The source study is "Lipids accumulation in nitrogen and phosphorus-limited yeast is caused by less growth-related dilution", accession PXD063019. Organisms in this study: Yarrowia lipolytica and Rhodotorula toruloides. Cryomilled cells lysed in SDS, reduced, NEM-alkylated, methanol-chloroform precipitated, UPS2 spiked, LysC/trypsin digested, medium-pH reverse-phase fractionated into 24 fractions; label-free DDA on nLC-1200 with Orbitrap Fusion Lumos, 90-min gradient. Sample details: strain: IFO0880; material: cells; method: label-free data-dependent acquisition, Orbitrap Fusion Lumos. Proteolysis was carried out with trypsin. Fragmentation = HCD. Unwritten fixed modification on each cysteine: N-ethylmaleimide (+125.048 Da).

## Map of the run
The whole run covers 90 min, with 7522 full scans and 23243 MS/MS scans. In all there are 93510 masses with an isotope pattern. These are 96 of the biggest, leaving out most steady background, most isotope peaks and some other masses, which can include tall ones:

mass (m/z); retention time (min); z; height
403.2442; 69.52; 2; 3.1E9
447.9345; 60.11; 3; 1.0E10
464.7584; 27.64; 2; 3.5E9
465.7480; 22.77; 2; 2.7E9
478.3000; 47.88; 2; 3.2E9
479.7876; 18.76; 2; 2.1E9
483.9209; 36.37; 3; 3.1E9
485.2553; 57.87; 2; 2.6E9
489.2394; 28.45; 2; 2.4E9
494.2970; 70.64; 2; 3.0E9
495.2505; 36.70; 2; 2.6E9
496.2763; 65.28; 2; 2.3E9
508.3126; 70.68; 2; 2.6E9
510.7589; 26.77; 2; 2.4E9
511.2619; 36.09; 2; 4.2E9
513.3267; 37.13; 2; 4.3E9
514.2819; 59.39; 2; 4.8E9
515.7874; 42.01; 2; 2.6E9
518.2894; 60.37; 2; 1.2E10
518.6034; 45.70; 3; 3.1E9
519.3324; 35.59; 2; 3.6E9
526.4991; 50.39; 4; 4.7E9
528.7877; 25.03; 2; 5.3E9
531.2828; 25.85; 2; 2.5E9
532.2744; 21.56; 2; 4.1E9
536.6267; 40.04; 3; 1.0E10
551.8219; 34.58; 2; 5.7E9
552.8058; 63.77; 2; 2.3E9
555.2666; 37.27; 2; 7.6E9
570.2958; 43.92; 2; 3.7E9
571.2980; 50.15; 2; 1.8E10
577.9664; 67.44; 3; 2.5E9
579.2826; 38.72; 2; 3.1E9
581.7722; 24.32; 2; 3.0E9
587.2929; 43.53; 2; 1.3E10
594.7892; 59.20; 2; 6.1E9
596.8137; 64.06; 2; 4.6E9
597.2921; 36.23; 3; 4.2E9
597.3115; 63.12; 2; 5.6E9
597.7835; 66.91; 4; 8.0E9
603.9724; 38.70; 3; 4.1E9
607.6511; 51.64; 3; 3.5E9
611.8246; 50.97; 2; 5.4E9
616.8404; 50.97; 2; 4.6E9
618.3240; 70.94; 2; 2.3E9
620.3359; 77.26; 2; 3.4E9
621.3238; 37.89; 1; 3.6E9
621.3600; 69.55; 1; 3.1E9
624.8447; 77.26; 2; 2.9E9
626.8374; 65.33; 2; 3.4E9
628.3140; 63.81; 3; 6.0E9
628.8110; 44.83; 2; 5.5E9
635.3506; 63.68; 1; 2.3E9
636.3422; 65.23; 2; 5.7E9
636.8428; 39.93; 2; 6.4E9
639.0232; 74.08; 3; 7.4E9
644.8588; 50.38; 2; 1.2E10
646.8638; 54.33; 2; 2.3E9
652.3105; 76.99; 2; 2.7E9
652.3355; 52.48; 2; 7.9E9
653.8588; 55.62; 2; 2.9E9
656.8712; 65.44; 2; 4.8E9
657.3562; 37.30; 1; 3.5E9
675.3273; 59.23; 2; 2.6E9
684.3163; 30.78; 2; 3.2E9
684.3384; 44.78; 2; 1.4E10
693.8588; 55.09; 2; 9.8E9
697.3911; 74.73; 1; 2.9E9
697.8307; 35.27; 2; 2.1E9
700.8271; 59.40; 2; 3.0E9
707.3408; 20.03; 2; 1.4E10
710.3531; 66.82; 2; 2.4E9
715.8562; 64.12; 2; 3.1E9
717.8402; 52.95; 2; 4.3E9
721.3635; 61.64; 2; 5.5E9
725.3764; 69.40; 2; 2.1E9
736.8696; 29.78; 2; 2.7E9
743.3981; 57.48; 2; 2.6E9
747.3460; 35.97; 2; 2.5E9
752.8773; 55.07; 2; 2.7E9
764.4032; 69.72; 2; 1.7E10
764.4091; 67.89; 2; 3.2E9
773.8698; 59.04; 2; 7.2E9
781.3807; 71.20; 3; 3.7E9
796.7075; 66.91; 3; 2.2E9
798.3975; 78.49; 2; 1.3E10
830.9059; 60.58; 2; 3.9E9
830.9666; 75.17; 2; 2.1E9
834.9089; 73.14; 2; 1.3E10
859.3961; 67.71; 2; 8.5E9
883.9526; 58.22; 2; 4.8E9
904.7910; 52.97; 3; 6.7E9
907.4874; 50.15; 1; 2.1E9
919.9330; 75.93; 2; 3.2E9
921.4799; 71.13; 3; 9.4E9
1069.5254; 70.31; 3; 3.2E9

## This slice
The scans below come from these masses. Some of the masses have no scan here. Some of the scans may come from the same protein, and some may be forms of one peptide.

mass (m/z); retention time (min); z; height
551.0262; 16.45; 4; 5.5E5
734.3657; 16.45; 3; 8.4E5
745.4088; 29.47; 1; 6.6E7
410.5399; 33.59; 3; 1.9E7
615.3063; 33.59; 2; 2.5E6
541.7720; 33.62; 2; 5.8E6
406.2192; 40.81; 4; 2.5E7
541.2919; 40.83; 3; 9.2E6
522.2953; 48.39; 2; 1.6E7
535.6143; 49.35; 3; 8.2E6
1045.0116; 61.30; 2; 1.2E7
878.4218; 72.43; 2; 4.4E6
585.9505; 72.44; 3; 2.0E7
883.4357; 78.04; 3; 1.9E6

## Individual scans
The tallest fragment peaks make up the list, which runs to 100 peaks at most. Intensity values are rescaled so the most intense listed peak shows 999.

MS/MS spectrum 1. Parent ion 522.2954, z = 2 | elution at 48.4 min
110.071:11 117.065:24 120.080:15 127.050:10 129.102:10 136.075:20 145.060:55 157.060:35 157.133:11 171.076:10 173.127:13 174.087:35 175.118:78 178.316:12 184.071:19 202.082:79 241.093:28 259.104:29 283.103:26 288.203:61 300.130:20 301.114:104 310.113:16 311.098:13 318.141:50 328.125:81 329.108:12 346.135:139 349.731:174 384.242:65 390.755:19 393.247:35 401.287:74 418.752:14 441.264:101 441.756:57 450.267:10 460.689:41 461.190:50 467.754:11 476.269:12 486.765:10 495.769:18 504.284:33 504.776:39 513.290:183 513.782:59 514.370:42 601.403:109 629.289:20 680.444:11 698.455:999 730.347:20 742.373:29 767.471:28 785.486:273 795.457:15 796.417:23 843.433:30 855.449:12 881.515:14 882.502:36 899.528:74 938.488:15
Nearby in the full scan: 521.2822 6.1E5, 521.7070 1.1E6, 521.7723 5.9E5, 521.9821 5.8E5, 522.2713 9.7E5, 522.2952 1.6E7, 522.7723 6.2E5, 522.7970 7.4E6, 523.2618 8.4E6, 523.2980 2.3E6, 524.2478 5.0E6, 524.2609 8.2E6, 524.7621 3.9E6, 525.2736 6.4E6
Peak labels: a_2 (117.07), b_2-H2O (127.05), b_2 (145.06), int(SN-CO) (174.09), y_1 (175.12), int(SN-H2O) (184.07), int(SN) (202.08), b_3-H2O (241.09), b_3 (259.10), y_2 (288.20), a_4 (318.14), b_4-H2O (328.13), b_4-NH3 (329.11), b_4 (346.14), y_6++ (349.73), y_7-H2O++ (384.24), y_7++ (393.25), y_3 (401.29), y_8-H2O++ (441.26), y_8-NH3++ (441.76), y_8++ (450.27), precursor-H2O++ (513.29), precursor-NH3++ (513.78), y_4 (514.37), y_5 (601.40), y_6-H2O (680.44), y_6 (698.46), y_7-H2O (767.47), y_7 (785.49), y_8-H2O (881.52), y_8-NH3 (882.50), y_8 (899.53)
Suggested sequence: GSNSPSLLLR (0.99)
Protein: BY PROTMAP: gi|342320593|gb|EGU12533.1| Ribosome biogenesis protein tsr1 [Rhodotorula glutinis ATCC 204091] (FGENESH: predicted gene_12.9, A0A0K3CM15)

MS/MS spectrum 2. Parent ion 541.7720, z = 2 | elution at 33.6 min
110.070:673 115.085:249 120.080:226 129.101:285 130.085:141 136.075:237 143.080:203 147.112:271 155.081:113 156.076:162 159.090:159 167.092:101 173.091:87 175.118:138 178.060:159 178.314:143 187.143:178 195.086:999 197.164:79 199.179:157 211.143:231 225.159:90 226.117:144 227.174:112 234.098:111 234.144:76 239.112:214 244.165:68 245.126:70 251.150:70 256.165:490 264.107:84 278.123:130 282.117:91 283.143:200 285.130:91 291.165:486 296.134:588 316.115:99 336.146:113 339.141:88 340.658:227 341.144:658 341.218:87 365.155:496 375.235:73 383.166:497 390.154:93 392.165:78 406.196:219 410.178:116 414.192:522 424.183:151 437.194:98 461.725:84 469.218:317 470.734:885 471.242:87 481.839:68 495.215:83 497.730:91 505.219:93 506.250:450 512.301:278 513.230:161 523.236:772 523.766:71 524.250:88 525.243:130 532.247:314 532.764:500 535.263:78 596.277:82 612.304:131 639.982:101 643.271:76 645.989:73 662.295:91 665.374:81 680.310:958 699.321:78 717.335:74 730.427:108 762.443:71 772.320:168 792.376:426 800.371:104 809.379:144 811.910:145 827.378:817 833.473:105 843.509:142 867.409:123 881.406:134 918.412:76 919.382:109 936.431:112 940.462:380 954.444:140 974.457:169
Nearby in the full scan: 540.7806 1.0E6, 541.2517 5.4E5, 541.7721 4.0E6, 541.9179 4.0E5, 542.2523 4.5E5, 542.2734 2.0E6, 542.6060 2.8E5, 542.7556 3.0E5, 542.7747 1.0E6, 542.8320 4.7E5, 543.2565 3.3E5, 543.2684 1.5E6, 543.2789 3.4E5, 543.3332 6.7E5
Peak labels: immonium H (110.07), a_2 (115.09), immonium F (120.08), y_1-H2O (129.10), y_1-NH3 (130.09), b_2 (143.08), y_1 (147.11), y_2 (234.14), b_3 (256.17), y_3 (291.17), y_6++ (340.66), int(HHD) (390.15), y_4 (406.20), y_7++ (414.19), y_8-H2O++ (461.73), y_8++ (470.73), y_9++ (506.25), y_5-H2O (525.24), precursor-H2O++ (532.76), y_6-H2O (662.30), y_6 (680.31), b_7 (792.38), y_7 (827.38), b_9-H2O (918.41), b_9 (936.43), y_8 (940.46)
Suggested sequence: AALFHHDGSK (0.99)
Protein: BY PROTMAP: gi|342320593|gb|EGU12533.1| Ribosome biogenesis protein tsr1 [Rhodotorula glutinis ATCC 204091] (FGENESH: predicted gene_12.9, A0A0K3CM15)

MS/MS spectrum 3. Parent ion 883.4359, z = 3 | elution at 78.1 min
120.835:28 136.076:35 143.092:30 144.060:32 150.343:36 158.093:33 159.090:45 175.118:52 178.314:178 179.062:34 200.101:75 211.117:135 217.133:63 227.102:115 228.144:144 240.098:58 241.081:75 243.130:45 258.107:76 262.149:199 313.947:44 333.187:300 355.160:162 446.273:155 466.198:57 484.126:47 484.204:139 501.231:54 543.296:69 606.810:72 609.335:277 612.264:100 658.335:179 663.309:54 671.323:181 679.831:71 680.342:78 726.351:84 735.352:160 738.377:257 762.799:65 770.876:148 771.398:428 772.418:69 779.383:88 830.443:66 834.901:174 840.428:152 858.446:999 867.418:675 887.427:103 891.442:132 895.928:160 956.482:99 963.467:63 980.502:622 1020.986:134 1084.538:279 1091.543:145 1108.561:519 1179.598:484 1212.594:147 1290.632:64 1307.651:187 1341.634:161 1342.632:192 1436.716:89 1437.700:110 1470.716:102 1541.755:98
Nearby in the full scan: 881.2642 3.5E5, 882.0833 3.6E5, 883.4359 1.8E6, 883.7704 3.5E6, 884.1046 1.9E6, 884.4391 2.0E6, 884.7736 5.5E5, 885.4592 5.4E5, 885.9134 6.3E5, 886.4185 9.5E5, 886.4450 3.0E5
Peak labels: immonium Y (136.08), y_1-NH3 (158.09), y_1 (175.12), int(QA) (200.10), b_2-NH3 (211.12), int(PE) (227.10), b_2 (228.14), int(EQ-H2O) (240.10), int(EQ) (258.11), y_2 (262.15), y_3 (333.19), int(PEQ) (355.16), y_4 (446.27), int(PEQE) (484.20), b_5 (543.30), b_11++ (606.81), y_5 (609.34), int(PEQEQ) (612.26), b_6 (658.34), b_12++ (671.32), b_13-H2O++ (726.35), b_13++ (735.35), y_6 (738.38), b_14++ (770.88), b_15++ (834.90), b_8-H2O (840.43), b_8 (858.45), y_7 (867.42), b_16++ (891.44), y_15++ (895.93), y_8-NH3 (963.47), y_8 (980.50), b_10 (1084.54), y_9-NH3 (1091.54), y_9 (1108.56), y_10 (1179.60), b_11 (1212.59), y_11-NH3 (1290.63), y_11 (1307.65), b_12 (1341.63), b_12 isotope (1342.63)
Suggested sequence: ARPFADLSPEQEQAQLEEYLASR (0.99)
Protein: BY PROTMAP: gi|342320593|gb|EGU12533.1| Ribosome biogenesis protein tsr1 [Rhodotorula glutinis ATCC 204091] (FGENESH: predicted gene_12.9, A0A0K3CM15)

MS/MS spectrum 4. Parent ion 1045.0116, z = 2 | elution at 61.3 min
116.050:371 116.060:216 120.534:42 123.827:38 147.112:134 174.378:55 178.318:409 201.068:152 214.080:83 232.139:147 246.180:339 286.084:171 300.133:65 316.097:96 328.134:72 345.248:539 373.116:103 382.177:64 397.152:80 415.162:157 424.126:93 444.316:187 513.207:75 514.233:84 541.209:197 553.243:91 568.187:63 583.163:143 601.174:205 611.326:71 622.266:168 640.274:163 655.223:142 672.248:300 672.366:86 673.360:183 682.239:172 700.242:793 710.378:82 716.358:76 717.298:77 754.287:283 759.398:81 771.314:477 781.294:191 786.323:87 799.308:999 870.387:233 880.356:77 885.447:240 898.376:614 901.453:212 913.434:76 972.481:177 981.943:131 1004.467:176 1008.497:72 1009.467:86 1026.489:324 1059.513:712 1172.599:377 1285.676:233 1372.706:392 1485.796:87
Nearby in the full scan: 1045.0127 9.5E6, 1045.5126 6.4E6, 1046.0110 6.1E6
Peak labels: y_2 (232.14), y_7 (673.36), b_7 (717.30), b_8-H2O (786.32), y_9 (901.45), y_10 (972.48), y_11 (1059.51), y_12 (1172.60), y_13 (1285.68), y_14 (1372.71), y_15 (1485.80)
Suggested sequence: TDGENSLSLLSANNPSSAVGR (0.90)
Protein: Catalase (RHTO0S_01e07162g, A0A061AE22)

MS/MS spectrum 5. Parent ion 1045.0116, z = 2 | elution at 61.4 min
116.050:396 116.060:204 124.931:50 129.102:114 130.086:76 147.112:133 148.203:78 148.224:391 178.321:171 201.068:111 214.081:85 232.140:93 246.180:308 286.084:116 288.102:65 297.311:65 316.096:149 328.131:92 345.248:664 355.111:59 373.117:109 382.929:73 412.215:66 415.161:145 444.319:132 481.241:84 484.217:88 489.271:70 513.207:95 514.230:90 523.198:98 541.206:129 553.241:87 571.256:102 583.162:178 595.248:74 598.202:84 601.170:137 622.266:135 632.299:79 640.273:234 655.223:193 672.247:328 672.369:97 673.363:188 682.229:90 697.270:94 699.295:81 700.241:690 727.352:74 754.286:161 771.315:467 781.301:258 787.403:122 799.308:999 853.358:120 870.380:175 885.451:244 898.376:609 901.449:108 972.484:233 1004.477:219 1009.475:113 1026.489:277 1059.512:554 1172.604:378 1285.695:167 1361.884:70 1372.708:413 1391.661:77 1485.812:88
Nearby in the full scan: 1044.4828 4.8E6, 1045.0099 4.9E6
The same precursor as scan 4 and at about the same time. Shared peaks include scan 4's y_7, y_9, y_10, y_11, y_12, y_13, y_14 and y_15.
Peak labels: y_2 (232.14), y_5 (489.27), y_7 (673.36), b_7-H2O (699.30), y_8 (787.40), y_9 (901.45), y_10 (972.48), y_11 (1059.51), y_12 (1172.60), y_13 (1285.70), y_14 (1372.71), y_15 (1485.81)
Suggested sequence: TDGENSLSLLSANNPSSAVGR (0.99)
Protein: Catalase (RHTO0S_01e07162g, A0A061AE22)

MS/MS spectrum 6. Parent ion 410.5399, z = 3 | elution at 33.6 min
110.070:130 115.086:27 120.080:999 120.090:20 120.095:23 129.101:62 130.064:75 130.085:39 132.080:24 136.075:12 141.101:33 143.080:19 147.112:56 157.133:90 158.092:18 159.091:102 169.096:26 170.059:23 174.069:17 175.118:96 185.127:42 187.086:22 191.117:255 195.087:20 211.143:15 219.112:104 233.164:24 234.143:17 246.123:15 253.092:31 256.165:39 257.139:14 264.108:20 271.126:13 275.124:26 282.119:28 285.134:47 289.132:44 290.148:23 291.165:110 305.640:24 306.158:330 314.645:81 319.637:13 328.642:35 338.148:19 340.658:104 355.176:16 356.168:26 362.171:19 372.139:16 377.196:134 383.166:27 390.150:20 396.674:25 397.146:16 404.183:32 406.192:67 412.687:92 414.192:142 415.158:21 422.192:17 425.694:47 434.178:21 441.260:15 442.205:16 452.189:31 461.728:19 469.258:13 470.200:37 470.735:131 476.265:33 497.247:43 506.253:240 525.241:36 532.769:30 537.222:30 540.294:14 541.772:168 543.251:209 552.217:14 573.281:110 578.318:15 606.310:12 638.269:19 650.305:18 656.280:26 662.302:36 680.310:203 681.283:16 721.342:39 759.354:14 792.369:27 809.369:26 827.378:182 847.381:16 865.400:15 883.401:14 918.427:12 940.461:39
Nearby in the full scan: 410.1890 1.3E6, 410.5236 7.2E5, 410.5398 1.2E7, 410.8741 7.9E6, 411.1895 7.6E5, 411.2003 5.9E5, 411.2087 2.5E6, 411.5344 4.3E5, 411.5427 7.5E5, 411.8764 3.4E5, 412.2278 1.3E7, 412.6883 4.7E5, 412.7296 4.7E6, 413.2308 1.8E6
Compared with scan 2, the neutral mass is about 147.07 Da heavier. Shared peaks include that scan's y_4, y_6, y_6++, y_7, y_7++, y_8, y_8++ and y_9++. Shifted by that mass: scan 2's b_2 to 290.15 (b_3 here).
Peak labels: immonium H (110.07), int(AA-CO) (115.09), immonium F (120.08), y_1-H2O (129.10), y_1-NH3 (130.09), int(AA) (143.08), y_1 (147.11), int(AL-CO) (157.13), int(AL) (185.13), a_2 (191.12), y_4-NH3++ (195.09), b_2 (219.11), y_2 (234.14), int(HD) (253.09), int(AAL) (256.17), int(FH-CO) (257.14), int(HH) (275.12), int(FH) (285.13), b_3 (290.15), y_3 (291.17), y_6++ (340.66), int(HHD) (390.15), int(HDGS) (397.15), y_4 (406.19), y_7++ (414.19), int(FHH) (422.19), y_8-H2O++ (461.73), y_8++ (470.74), y_9-H2O++ (497.25), y_9++ (506.25), y_5-H2O (525.24), y_10-H2O++ (532.77), int(FHHD) (537.22), y_10++ (541.77), y_5 (543.25), y_6-H2O (662.30), y_6 (680.31), y_7-H2O (809.37), y_7 (827.38), y_8 (940.46)
Suggested sequence: FAALFHHDGSK (0.99)
Protein: BY PROTMAP: gi|342320593|gb|EGU12533.1| Ribosome biogenesis protein tsr1 [Rhodotorula glutinis ATCC 204091] (FGENESH: predicted gene_12.9, A0A0K3CM15)

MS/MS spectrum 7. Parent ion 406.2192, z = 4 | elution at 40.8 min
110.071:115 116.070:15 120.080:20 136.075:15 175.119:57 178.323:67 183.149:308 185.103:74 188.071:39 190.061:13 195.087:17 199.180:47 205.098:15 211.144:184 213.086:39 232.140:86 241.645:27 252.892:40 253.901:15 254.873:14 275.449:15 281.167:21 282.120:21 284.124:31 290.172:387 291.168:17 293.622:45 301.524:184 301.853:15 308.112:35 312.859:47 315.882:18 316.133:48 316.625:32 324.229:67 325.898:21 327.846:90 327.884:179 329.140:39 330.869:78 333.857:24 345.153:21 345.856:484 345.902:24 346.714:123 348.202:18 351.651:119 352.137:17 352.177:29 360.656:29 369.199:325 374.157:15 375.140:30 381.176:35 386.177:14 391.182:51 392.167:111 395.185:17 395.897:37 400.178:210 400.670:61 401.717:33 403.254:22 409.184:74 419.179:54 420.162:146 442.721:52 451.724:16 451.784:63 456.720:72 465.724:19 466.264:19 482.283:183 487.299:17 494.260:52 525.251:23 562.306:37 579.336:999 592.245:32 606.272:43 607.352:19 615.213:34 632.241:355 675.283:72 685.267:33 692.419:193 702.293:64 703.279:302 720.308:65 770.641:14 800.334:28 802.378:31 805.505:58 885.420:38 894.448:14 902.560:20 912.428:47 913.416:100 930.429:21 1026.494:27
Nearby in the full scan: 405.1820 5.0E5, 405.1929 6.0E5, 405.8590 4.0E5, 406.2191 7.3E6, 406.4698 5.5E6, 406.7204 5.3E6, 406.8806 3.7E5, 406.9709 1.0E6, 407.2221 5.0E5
Peak labels: immonium H (110.07), y_1 (175.12), int(PI-CO) (183.15), y_3++ (185.10), int(HG) (195.09), int(PI) (211.14), int(PD) (213.09), y_2 (232.14), y_4++ (241.65), b_3-H2O (282.12), int(PDA) (284.12), y_5++ (290.17), y_8+++ (301.52), b_6-H2O++ (316.13), b_6-NH3++ (316.63), int(PIL) (324.23), y_6++ (346.71), int(PLH) (348.20), b_7-H2O++ (351.65), b_7++ (360.66), y_3 (369.20), int(PDAP) (381.18), y_11+++ (395.90), b_8-H2O++ (400.18), b_8-NH3++ (400.67), precursor-H2O++++ (401.72), y_7++ (403.25), b_8++ (409.18), b_4-H2O (419.18), b_4-NH3 (420.16), y_8++ (451.78), b_9-H2O++ (456.72), b_9++ (465.72), y_4 (482.28), y_9++ (487.30), int(PDAPI) (494.26), y_5-NH3 (562.31), y_5 (579.34), b_6-NH3 (632.24), y_6 (692.42), b_7-H2O (702.29), b_7-NH3 (703.28), b_7 (720.31), b_8-NH3 (800.33), y_7 (805.51), y_8 (902.56), b_9-H2O (912.43), b_9-NH3 (913.42), b_10-NH3 (1026.49)
Suggested sequence: QGNHPDAPILPLHGR (0.99)
Protein: Phosphatidic acid phosphatase type 2/haloperoxidase domain-containing protein (FGENESH: predicted gene_3.297, A0A0K3CBR4)

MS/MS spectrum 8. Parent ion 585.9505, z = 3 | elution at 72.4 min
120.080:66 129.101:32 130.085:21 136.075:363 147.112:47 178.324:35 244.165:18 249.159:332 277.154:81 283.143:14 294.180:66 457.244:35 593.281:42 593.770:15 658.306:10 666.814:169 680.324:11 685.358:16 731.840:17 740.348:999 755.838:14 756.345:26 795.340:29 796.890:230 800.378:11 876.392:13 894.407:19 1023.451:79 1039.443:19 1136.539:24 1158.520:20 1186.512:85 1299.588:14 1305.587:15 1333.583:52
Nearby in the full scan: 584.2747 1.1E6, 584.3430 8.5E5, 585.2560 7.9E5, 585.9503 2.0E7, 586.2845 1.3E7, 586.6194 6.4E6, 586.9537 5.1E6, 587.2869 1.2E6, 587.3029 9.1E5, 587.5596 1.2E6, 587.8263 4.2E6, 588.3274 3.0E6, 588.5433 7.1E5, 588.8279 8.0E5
Peak labels: immonium F (120.08), y_1-H2O (129.10), y_1-NH3 (130.09), immonium Y (136.08), y_1 (147.11), a_2 (249.16), b_2 (277.15), y_2 (294.18), y_3 (457.24), y_9++ (593.28), y_10-NH3++ (658.31), y_10++ (666.81), y_5 (685.36), b_11++ (731.84), y_11++ (740.35), y_12++ (796.89), y_6 (800.38), b_10 (1299.59)
Suggested sequence: YLFFNRDDVEYFK (0.99)
Protein: BY PROTMAP: gi|342320593|gb|EGU12533.1| Ribosome biogenesis protein tsr1 [Rhodotorula glutinis ATCC 204091] (FGENESH: predicted gene_12.9, A0A0K3CM15)

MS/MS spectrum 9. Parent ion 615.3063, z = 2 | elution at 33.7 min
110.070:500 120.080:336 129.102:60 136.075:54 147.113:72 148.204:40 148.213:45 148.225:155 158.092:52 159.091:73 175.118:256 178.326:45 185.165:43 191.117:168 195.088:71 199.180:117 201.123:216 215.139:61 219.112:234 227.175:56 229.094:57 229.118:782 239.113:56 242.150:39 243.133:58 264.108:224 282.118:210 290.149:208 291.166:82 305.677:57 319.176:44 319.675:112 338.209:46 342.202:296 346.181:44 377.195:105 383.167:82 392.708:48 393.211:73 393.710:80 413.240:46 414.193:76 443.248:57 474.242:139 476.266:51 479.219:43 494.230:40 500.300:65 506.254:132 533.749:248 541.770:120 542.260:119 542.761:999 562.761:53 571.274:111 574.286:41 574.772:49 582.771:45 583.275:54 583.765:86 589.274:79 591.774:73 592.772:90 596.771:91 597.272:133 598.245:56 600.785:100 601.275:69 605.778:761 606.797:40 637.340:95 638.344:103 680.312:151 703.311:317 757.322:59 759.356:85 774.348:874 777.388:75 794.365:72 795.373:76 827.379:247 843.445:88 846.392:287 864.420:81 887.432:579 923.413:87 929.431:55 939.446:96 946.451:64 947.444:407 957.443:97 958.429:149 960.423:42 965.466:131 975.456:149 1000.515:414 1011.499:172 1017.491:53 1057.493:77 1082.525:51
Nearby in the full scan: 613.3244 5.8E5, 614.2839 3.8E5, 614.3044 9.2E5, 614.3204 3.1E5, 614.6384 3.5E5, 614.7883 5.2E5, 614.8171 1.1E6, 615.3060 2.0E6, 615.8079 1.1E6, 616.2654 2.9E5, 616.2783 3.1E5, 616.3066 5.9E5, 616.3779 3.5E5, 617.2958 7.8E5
The same neutral mass as scan 6, at another charge and at about the same time. Shared peaks include scan 6's b_3, y_1, y_3, y_6, y_7, y_7++, y_9++ and y_10++.
Peak labels: immonium H (110.07), immonium F (120.08), y_1-H2O (129.10), y_1 (147.11), a_2 (191.12), b_2 (219.11), b_3 (290.15), y_3 (291.17), y_7++ (414.19), y_9++ (506.25), y_10++ (541.77), precursor-NH3++ (606.80), y_6 (680.31), y_7 (827.38), b_8 (939.45), y_9 (1011.50)
Suggested sequence: FAALFHHDGSK (0.99)
Protein: BY PROTMAP: gi|342320593|gb|EGU12533.1| Ribosome biogenesis protein tsr1 [Rhodotorula glutinis ATCC 204091] (FGENESH: predicted gene_12.9, A0A0K3CM15)

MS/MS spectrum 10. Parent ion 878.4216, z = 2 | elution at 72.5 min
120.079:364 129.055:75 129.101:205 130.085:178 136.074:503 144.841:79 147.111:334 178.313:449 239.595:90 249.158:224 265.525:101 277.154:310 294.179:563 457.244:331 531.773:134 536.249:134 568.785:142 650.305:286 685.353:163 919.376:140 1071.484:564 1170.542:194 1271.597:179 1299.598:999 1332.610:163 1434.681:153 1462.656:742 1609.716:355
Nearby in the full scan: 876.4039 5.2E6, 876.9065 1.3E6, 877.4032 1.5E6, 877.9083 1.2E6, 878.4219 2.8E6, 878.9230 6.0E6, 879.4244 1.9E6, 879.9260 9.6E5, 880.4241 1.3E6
The same neutral mass as scan 8, at another charge and at about the same time. The peaks in common include scan 8's b_2, b_10, y_1, y_2, y_3 and y_5.
Peak labels: immonium F (120.08), y_1-H2O (129.10), y_1-NH3 (130.09), immonium Y (136.07), y_1 (147.11), a_2 (249.16), b_2 (277.15), y_2 (294.18), y_3 (457.24), b_8++ (536.25), b_10++ (650.31), y_5 (685.35), b_8 (1071.48), b_9 (1170.54), a_10 (1271.60), b_10 (1299.60), y_10 (1332.61), b_11 (1462.66), b_12 (1609.72)
Suggested sequence: YLFFNRDDVEYFK (0.99)
Protein: BY PROTMAP: gi|342320593|gb|EGU12533.1| Ribosome biogenesis protein tsr1 [Rhodotorula glutinis ATCC 204091] (FGENESH: predicted gene_12.9, A0A0K3CM15)

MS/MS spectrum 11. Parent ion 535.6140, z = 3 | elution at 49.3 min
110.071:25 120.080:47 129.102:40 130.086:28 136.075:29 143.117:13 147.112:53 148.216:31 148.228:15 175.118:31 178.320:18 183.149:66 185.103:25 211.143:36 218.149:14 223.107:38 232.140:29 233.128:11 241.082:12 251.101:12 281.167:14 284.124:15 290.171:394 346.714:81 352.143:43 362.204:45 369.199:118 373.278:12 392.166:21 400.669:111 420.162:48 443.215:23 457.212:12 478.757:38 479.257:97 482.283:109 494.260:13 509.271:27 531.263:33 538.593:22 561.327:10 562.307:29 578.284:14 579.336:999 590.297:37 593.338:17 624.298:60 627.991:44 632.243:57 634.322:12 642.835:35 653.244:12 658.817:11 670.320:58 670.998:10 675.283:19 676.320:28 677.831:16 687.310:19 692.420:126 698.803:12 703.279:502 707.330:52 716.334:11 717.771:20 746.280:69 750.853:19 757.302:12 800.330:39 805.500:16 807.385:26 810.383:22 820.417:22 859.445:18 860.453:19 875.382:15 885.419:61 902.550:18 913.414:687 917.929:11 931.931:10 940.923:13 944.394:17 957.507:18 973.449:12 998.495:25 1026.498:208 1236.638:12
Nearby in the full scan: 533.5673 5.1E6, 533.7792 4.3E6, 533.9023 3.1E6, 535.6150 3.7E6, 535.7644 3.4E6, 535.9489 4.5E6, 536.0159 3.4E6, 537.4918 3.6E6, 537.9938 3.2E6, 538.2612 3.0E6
Relative to scan 7, the neutral mass is about 17.03 Da lighter. Shared peaks include scan 7's y_3++, y_4, y_5, y_5++, y_6, y_6++, y_7 and y_8. Shifted by that mass, divided by the ion's charge: scan 7's b_7 to 703.28, b_7++ to 352.14, b_8++ to 400.67, b_9++ to 457.21.
Peak labels: immonium H (110.07), y_1 (175.12), int(PI-CO) (183.15), y_3++ (185.10), int(PI) (211.14), y_2 (232.14), int(PDA) (284.12), y_5++ (290.17), y_6++ (346.71), b_7++ (352.14), y_3 (369.20), a_4 (392.17), b_8++ (400.67), b_4 (420.16), b_9++ (457.21), y_4 (482.28), int(PDAPI) (494.26), y_5-NH3 (562.31), y_5 (579.34), y_11++ (593.34), b_6 (632.24), a_7 (675.28), y_6 (692.42), b_7 (703.28), b_8 (800.33), y_7 (805.50), a_9 (885.42), y_8 (902.55), b_9 (913.41), b_10 (1026.50), b_12 (1236.64)
Suggested sequence: [Gln->pyro-Glu]-QGNHPDAPILPLHGR (0.99)
Protein: Phosphatidic acid phosphatase type 2/haloperoxidase domain-containing protein (FGENESH: predicted gene_3.297, A0A0K3CBR4)

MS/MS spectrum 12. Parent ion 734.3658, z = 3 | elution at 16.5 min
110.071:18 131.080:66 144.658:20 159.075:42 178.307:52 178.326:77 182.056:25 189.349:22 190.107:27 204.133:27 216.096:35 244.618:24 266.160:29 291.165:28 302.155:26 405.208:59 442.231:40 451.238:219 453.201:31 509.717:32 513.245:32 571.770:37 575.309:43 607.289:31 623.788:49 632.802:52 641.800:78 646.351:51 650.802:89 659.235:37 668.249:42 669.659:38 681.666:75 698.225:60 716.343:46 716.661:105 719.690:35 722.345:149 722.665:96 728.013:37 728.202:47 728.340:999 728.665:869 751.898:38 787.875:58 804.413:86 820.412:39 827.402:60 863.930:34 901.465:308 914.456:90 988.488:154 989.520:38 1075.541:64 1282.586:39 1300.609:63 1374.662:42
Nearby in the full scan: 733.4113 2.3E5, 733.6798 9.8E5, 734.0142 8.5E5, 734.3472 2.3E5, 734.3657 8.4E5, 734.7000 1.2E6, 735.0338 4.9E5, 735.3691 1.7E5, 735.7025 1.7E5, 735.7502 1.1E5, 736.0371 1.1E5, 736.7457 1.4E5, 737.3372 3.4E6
Peak labels: immonium H (110.07), a_2 (131.08), b_2 (159.08), y_2 (204.13), y_3 (291.17), y_4 (405.21), y_10-H2O++ (442.23), y_10++ (451.24), b_10++ (513.25), y_6 (575.31), b_12++ (607.29), b_13-H2O++ (641.80), y_7 (646.35), b_13++ (650.80), y_21+++ (681.67), y_8-NH3 (716.34), y_16++ (751.90), y_9 (804.41), y_17++ (820.41), b_8 (827.40), y_18++ (863.93), y_10 (901.47), y_19++ (914.46), y_11 (988.49), y_12 (1075.54), b_13-H2O (1282.59), b_13 (1300.61), y_15 (1374.66)
Suggested sequence: SASQTSHKPTTSSPASAAVNSGK (0.99)
Protein: Uncharacterized protein (FGENESH: predicted gene_2.545, A0A0K3CAF0)

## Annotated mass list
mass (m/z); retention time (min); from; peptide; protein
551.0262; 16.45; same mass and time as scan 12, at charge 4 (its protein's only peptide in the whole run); SASQTSHKPTTSSPASAAVNSGK; Uncharacterized protein (A0A0K3CAF0) (rests on one peptide)
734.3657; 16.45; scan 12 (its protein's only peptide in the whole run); SASQTSHKPTTSSPASAAVNSGK; Uncharacterized protein (A0A0K3CAF0) (rests on one peptide)
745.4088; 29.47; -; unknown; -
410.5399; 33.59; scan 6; FAALFHHDGSK; BY PROTMAP: gi|342320593|gb|EGU12533.1| Ribosome biogenesis protein tsr1 [Rhodotorula glutinis ATCC 204091] (A0A0K3CM15)
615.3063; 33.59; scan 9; FAALFHHDGSK; BY PROTMAP: gi|342320593|gb|EGU12533.1| Ribosome biogenesis protein tsr1 [Rhodotorula glutinis ATCC 204091] (A0A0K3CM15)
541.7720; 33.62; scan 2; AALFHHDGSK; BY PROTMAP: gi|342320593|gb|EGU12533.1| Ribosome biogenesis protein tsr1 [Rhodotorula glutinis ATCC 204091] (A0A0K3CM15)
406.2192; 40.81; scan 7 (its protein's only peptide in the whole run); QGNHPDAPILPLHGR; Phosphatidic acid phosphatase type 2/haloperoxidase domain-containing protein (A0A0K3CBR4) (rests on one peptide)
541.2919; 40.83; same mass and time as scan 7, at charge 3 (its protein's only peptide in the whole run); QGNHPDAPILPLHGR; Phosphatidic acid phosphatase type 2/haloperoxidase domain-containing protein (A0A0K3CBR4) (rests on one peptide)
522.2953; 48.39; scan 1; GSNSPSLLLR; BY PROTMAP: gi|342320593|gb|EGU12533.1| Ribosome biogenesis protein tsr1 [Rhodotorula glutinis ATCC 204091] (A0A0K3CM15)
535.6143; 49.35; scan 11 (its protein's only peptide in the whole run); [Gln->pyro-Glu]-QGNHPDAPILPLHGR; Phosphatidic acid phosphatase type 2/haloperoxidase domain-containing protein (A0A0K3CBR4) (rests on one peptide)
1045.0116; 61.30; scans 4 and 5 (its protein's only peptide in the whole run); TDGENSLSLLSANNPSSAVGR; Catalase (A0A061AE22) (rests on one peptide)
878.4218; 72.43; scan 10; YLFFNRDDVEYFK; BY PROTMAP: gi|342320593|gb|EGU12533.1| Ribosome biogenesis protein tsr1 [Rhodotorula glutinis ATCC 204091] (A0A0K3CM15)
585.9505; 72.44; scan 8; YLFFNRDDVEYFK; BY PROTMAP: gi|342320593|gb|EGU12533.1| Ribosome biogenesis protein tsr1 [Rhodotorula glutinis ATCC 204091] (A0A0K3CM15)
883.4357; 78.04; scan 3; ARPFADLSPEQEQAQLEEYLASR; BY PROTMAP: gi|342320593|gb|EGU12533.1| Ribosome biogenesis protein tsr1 [Rhodotorula glutinis ATCC 204091] (A0A0K3CM15)

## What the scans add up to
- Scans 1, 2, 3, 6, 8, 9 and 10: 5 peptides of BY PROTMAP: gi|342320593|gb|EGU12533.1| Ribosome biogenesis protein tsr1 [Rhodotorula glutinis ATCC 204091] (FGENESH: predicted gene_12.9, A0A0K3CM15). These scans cover residues 903-925, 1121-1130, 1186-1198 and 1602-1612 of its 1957 residues.